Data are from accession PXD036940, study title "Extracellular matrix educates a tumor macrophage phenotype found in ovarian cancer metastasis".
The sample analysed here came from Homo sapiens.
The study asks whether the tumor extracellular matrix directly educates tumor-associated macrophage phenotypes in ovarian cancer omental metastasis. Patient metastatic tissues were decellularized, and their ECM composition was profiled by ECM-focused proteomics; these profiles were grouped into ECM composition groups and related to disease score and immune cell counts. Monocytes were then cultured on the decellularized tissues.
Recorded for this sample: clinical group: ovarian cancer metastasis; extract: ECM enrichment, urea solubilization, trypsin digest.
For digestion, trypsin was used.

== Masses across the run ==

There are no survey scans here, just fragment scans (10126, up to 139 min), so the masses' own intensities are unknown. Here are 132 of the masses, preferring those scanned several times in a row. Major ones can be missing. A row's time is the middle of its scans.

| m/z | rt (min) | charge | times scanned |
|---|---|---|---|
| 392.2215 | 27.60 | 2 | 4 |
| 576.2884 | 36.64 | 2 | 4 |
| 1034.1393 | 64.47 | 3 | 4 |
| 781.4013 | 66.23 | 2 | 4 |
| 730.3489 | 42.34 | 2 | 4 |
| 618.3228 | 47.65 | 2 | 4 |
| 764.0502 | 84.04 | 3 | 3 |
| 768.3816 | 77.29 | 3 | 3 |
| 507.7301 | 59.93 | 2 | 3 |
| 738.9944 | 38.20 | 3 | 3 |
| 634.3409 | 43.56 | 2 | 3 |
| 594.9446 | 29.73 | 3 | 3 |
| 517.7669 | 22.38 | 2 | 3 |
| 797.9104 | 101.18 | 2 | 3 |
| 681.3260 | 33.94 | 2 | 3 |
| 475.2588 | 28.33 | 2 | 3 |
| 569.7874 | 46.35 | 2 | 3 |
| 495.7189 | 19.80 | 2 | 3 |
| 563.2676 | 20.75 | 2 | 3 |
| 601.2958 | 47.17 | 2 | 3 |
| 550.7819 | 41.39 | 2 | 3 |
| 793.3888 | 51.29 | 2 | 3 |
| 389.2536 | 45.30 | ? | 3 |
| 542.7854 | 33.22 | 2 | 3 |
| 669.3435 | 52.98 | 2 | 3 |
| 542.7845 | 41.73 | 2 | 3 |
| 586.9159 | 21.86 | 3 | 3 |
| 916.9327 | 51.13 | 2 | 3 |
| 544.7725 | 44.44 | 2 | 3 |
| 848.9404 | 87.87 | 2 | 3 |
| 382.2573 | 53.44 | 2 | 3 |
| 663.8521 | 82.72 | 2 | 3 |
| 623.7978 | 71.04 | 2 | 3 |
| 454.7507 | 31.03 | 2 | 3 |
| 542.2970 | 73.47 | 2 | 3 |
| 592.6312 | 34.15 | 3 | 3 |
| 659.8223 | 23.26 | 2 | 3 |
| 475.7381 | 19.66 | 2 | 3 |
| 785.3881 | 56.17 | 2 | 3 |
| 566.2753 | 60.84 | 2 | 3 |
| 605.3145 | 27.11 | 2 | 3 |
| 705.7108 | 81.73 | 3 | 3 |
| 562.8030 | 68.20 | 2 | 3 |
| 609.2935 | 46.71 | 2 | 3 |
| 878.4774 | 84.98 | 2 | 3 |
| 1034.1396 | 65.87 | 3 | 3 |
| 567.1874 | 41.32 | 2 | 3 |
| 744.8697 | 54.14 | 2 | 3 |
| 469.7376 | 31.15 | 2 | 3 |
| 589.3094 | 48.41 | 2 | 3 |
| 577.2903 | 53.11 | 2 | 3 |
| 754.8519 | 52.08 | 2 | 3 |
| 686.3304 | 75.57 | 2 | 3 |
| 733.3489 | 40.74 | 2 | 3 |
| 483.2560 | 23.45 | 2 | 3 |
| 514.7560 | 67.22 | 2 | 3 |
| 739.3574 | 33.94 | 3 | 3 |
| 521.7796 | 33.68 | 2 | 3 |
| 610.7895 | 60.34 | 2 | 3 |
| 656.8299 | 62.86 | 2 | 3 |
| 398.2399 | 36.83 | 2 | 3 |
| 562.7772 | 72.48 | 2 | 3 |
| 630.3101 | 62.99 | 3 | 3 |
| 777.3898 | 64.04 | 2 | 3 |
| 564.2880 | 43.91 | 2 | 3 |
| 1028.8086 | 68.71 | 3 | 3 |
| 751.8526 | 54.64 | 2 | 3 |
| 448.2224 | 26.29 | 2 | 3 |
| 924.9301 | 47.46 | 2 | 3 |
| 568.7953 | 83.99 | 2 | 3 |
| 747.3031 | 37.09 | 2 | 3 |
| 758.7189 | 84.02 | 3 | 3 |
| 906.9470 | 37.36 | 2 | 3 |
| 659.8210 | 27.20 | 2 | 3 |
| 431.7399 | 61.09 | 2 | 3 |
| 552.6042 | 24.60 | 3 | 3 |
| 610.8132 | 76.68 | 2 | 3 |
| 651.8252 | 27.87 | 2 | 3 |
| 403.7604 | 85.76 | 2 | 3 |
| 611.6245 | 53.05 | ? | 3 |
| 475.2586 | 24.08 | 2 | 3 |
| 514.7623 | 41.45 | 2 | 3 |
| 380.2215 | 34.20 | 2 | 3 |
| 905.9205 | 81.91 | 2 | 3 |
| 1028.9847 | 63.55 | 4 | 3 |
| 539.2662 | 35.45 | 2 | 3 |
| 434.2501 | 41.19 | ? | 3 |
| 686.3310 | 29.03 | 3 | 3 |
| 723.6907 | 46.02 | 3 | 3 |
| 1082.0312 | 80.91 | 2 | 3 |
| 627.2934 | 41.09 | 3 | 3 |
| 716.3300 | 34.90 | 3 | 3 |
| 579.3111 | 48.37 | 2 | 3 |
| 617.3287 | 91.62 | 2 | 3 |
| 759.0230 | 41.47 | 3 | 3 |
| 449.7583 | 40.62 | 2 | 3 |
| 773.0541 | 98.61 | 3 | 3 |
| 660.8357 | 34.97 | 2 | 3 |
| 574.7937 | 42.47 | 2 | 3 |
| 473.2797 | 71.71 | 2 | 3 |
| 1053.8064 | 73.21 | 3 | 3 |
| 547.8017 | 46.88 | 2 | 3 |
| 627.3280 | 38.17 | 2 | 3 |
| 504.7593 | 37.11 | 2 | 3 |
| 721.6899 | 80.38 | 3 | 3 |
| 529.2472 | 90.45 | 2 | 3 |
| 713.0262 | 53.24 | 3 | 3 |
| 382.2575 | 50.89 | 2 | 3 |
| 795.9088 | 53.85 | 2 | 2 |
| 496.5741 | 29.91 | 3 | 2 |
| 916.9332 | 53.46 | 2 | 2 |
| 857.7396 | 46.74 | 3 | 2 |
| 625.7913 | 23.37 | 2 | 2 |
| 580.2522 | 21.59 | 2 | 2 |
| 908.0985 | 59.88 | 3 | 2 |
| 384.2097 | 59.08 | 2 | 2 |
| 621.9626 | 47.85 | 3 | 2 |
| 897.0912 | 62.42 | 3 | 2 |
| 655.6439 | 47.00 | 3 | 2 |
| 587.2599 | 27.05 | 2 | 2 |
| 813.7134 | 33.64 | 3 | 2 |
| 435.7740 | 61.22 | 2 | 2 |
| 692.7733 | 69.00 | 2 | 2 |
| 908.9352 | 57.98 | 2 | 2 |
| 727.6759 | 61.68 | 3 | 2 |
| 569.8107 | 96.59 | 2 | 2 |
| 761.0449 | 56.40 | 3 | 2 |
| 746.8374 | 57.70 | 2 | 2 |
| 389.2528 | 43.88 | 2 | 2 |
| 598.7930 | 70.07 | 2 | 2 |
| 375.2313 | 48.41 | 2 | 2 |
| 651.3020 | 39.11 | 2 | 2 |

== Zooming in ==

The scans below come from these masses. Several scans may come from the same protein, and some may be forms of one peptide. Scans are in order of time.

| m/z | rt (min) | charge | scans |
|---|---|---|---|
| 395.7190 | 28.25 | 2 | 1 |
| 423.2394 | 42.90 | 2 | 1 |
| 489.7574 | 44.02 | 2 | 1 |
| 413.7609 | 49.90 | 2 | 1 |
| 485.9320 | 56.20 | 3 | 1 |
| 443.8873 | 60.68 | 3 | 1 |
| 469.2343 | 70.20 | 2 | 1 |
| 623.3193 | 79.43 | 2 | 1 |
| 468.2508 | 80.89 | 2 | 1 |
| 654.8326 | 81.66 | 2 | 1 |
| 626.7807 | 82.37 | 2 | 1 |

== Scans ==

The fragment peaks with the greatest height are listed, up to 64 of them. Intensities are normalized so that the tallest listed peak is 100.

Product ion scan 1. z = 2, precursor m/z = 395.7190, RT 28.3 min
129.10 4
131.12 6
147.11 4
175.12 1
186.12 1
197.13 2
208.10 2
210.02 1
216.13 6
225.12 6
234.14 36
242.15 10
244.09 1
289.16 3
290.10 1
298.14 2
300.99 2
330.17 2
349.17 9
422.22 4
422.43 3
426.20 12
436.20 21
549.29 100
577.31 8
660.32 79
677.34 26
Interpreted peaks:
y1-H2O: 129.10
y1: 147.11
y2-H2O: 216.13
b2-NH3: 225.12
y2: 234.14
b2: 242.15
int(SDS): 290.10
y6-H2O^2+: 330.17
y3: 349.17
y4: 436.20
y5: 549.29
y6-NH3: 660.32
y6: 677.34
Proposed peptides:
* IQLSDSK	near certain, 99%

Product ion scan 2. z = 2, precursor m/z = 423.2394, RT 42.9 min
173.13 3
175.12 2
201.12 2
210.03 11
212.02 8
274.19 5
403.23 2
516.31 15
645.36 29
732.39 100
Interpreted peaks:
a2: 173.13
y1: 175.12
b2: 201.12
y2: 274.19
y3: 403.23
y4: 516.31
y5: 645.36
y6: 732.39
Proposed peptides:
* ISELEVR	near certain, 99%

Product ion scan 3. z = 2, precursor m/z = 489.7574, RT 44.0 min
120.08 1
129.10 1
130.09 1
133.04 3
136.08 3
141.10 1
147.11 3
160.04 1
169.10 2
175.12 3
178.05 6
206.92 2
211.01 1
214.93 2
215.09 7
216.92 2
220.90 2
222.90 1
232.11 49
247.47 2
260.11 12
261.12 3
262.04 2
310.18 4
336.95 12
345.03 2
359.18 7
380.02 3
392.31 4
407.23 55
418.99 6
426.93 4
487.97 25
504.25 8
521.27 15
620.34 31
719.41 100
Interpreted peaks:
y1-H2O: 129.10
y1-NH3: 130.09
a1: 133.04
immonium Y: 136.08
y1: 147.11
a2: 232.11
b2: 260.11
int(PY): 261.12
y2: 310.18
b3: 359.18
y3: 407.23
y4-NH3: 504.25
y4: 521.27
y5: 620.34
y6: 719.41
Proposed peptides:
* C(+57.02)VVVNPYK	near certain, 99%

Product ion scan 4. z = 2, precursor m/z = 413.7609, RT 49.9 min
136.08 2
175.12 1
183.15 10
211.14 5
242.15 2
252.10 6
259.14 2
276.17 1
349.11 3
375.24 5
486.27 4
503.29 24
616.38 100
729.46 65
Interpreted peaks:
y1: 175.12
a2: 183.15
b2: 211.14
int(LQ): 242.15
y2-NH3: 259.14
y2: 276.17
y3: 375.24
y4-NH3: 486.27
y4: 503.29
y5: 616.38
y6: 729.46
Proposed peptides:
* PLLQVTR	near certain, 99%

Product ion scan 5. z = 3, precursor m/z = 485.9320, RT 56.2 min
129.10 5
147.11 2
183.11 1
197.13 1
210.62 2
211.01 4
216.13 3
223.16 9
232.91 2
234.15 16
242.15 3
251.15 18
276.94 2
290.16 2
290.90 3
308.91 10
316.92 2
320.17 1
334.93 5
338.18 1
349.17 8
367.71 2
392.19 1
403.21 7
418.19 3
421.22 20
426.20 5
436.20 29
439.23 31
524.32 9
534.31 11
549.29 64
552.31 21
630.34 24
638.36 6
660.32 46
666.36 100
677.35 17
Relative to scan 1, the neutral mass is about 665.35 Da heavier. Shared peaks include that scan's y1, y2, y3, y4, y5 and y6.
Interpreted peaks:
y1-H2O: 129.10
y1: 147.11
y2-H2O: 216.13
a2: 223.16
y2: 234.15
int(IQ): 242.15
b2: 251.15
b3-H2O: 320.17
b3: 338.18
y3: 349.17
y4-H2O: 418.19
b4-H2O: 421.22
y4: 436.20
b4: 439.23
a5: 524.32
b5-H2O: 534.31
y5: 549.29
b5: 552.31
a6: 638.36
y6-NH3: 660.32
b6: 666.36
y6: 677.35
Proposed peptides:
* HISTLNIQLSDSK	near certain, 99%

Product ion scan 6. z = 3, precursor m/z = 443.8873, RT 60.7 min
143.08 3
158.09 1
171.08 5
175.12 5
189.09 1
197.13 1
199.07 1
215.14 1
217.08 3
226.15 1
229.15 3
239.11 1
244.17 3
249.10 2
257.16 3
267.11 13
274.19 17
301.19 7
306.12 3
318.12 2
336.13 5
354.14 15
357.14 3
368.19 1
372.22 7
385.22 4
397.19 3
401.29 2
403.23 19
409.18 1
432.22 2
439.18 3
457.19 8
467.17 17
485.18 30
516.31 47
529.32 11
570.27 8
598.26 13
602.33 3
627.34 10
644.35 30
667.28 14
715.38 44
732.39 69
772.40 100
Compared with scan 2, this peptide measures about 484.18 Da heavier. The peaks in common include that scan's y1, y2, y3, y4 and y6.
Interpreted peaks:
y1-NH3: 158.09
y1: 175.12
int(ES-CO): 189.09
int(ES-H2O): 199.07
int(ES): 217.08
a2: 239.11
b2-H2O: 249.10
y2-NH3: 257.16
b2: 267.11
y2: 274.19
b3-H2O: 336.13
b3: 354.14
y3-H2O: 385.22
y3: 403.23
a4: 457.19
b4-H2O: 467.17
b4: 485.18
y4: 516.31
a5: 570.27
b5: 598.26
y5-H2O: 627.34
b6-H2O: 667.28
y6: 732.39
Proposed peptides:
* HESMISELEVR	near certain, 99%

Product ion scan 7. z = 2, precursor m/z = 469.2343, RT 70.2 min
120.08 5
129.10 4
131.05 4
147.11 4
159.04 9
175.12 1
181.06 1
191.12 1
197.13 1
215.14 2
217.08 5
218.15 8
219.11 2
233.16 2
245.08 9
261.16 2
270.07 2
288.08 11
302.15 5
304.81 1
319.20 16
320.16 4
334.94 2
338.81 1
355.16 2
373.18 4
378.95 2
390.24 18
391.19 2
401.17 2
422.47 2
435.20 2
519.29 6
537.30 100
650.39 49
Interpreted peaks:
immonium F: 120.08
y1-H2O: 129.10
a1: 131.05
y1: 147.11
b1: 159.04
int(FA-CO): 191.12
y2: 218.15
int(FA): 219.11
int(IF-CO): 233.16
int(IF): 261.16
b2-H2O: 270.07
b2: 288.08
int(FAT-H2O): 302.15
y3: 319.20
int(FAT): 320.16
y4: 390.24
b3: 401.17
y5-H2O: 519.29
y5: 537.30
y6: 650.39
Proposed peptides:
* (+43.01)-DEIFATAK	very likely, 85%

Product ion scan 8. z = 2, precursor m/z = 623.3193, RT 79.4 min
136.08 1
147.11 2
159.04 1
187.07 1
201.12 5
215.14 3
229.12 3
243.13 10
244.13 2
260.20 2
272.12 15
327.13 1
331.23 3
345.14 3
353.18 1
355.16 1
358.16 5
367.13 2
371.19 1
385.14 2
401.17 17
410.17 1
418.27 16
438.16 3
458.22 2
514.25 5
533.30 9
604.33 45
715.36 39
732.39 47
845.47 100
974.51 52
Interpreted peaks:
y1: 147.11
b1: 159.04
int(AD): 187.07
int(LE-CO): 215.14
int(LE): 243.13
a2: 244.13
y2: 260.20
b2: 272.12
y3: 331.23
int(ADSA): 345.14
int(ELQ-H2O): 353.18
int(ELQ): 371.19
b3: 401.17
y4: 418.27
b4: 514.25
y5: 533.30
y6: 604.33
y7-NH3: 715.36
y7: 732.39
y8: 845.47
y9: 974.51
Proposed peptides:
* (+43.01)-DLELQADSAIK	very likely, 85%

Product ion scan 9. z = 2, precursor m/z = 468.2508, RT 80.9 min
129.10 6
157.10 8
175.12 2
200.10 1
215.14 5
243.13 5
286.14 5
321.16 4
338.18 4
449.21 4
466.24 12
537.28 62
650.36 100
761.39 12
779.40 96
Interpreted peaks:
a1: 129.10
b1: 157.10
y1: 175.12
int(AQ): 200.10
int(EL-CO): 215.14
int(EL): 243.13
b2: 286.14
y2-NH3: 321.16
y2: 338.18
y3-NH3: 449.21
y3: 466.24
y4: 537.28
y5: 650.36
y6: 779.40
Proposed peptides:
* (+43.01)-LELAQYR	very likely, 90%

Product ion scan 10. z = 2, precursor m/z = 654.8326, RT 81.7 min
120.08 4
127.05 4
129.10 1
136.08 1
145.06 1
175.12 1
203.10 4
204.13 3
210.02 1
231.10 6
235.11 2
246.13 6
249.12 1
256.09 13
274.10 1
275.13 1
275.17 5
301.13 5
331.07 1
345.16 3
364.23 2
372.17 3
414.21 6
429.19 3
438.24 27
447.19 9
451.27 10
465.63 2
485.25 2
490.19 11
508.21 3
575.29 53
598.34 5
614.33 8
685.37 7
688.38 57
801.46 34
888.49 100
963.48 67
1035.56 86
Interpreted peaks:
immonium F: 120.08
y1-H2O: 129.10
immonium Y: 136.08
b1: 145.06
y2: 204.13
int(FS): 235.11
b2-H2O: 256.09
b2: 274.10
y3: 275.17
int(HY): 301.13
int(IIH): 364.23
int(IHY): 414.21
int(HYAG): 429.19
y4: 438.24
int(SIIH): 451.27
int(IHYA): 485.25
b4-H2O: 490.19
b4: 508.21
y5: 575.29
y6: 688.38
y7: 801.46
y8: 888.49
y9: 1035.56
Proposed peptides:
* (+43.01)-TEFSIIHYAGK	very likely, 90%

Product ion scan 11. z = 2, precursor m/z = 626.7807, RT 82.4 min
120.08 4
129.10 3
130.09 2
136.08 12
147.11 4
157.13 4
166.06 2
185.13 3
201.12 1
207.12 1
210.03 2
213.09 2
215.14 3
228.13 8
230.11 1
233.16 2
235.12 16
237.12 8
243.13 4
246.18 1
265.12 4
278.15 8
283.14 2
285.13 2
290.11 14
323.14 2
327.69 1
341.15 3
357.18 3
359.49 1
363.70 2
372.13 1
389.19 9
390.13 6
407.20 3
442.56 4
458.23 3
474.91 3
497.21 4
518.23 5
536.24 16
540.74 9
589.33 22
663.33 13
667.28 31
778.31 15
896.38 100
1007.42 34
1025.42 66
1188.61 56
Interpreted peaks:
y1-H2O: 129.10
y1-NH3: 130.09
y1: 147.11
int(LE-CO): 215.14
b2: 228.13
int(TQ): 230.11
int(LE): 243.13
y2: 278.15
b3: 357.18
int(MEE-H2O): 372.13
y3-H2O: 389.19
int(MEE): 390.13
y3: 407.20
b4: 458.23
y4-H2O: 518.23
y4: 536.24
y5: 667.28
y6-NH3: 778.31
y7: 896.38
y8-H2O: 1007.42
y8: 1025.42
Proposed peptides:
* (+43.01)-ALETQMEEMK	very likely, 85%

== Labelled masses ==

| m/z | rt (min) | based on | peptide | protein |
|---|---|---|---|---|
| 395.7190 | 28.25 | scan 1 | IQLSDSK | MYH11 |
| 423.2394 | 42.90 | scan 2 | ISELEVR | MYH11 |
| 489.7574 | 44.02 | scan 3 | C(+57.02)VVVNPYK | MYH11 |
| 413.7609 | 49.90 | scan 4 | PLLQVTR | MYH11 (or a close relative) |
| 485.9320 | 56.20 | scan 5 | HISTLNIQLSDSK | MYH11 |
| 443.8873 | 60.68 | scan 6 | HESMISELEVR | MYH11 |
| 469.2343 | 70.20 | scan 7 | (+43.01)-DEIFATAK | MYH11 |
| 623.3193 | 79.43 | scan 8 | (+43.01)-DLELQADSAIK | MYH11 |
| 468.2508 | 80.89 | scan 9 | (+43.01)-LELAQYR | ATP5F1A |
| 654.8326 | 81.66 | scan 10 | (+43.01)-TEFSIIHYAGK | MYH11 |
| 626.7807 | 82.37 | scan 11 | (+43.01)-ALETQMEEMK | MYH11 |

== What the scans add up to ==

- Scans 1, 2, 3, 4, 5, 6, 7, 8, 10 and 11: 10 peptides of Myosin-11 (MYH11, P35749). These scans cover residues 122-129, 573-583, 843-849, 1032-1042, 1365-1377, 1536-1545, 1628-1638 and 1669-1676 of its 1972 residues. 1 of the peptides could also come from a close relative.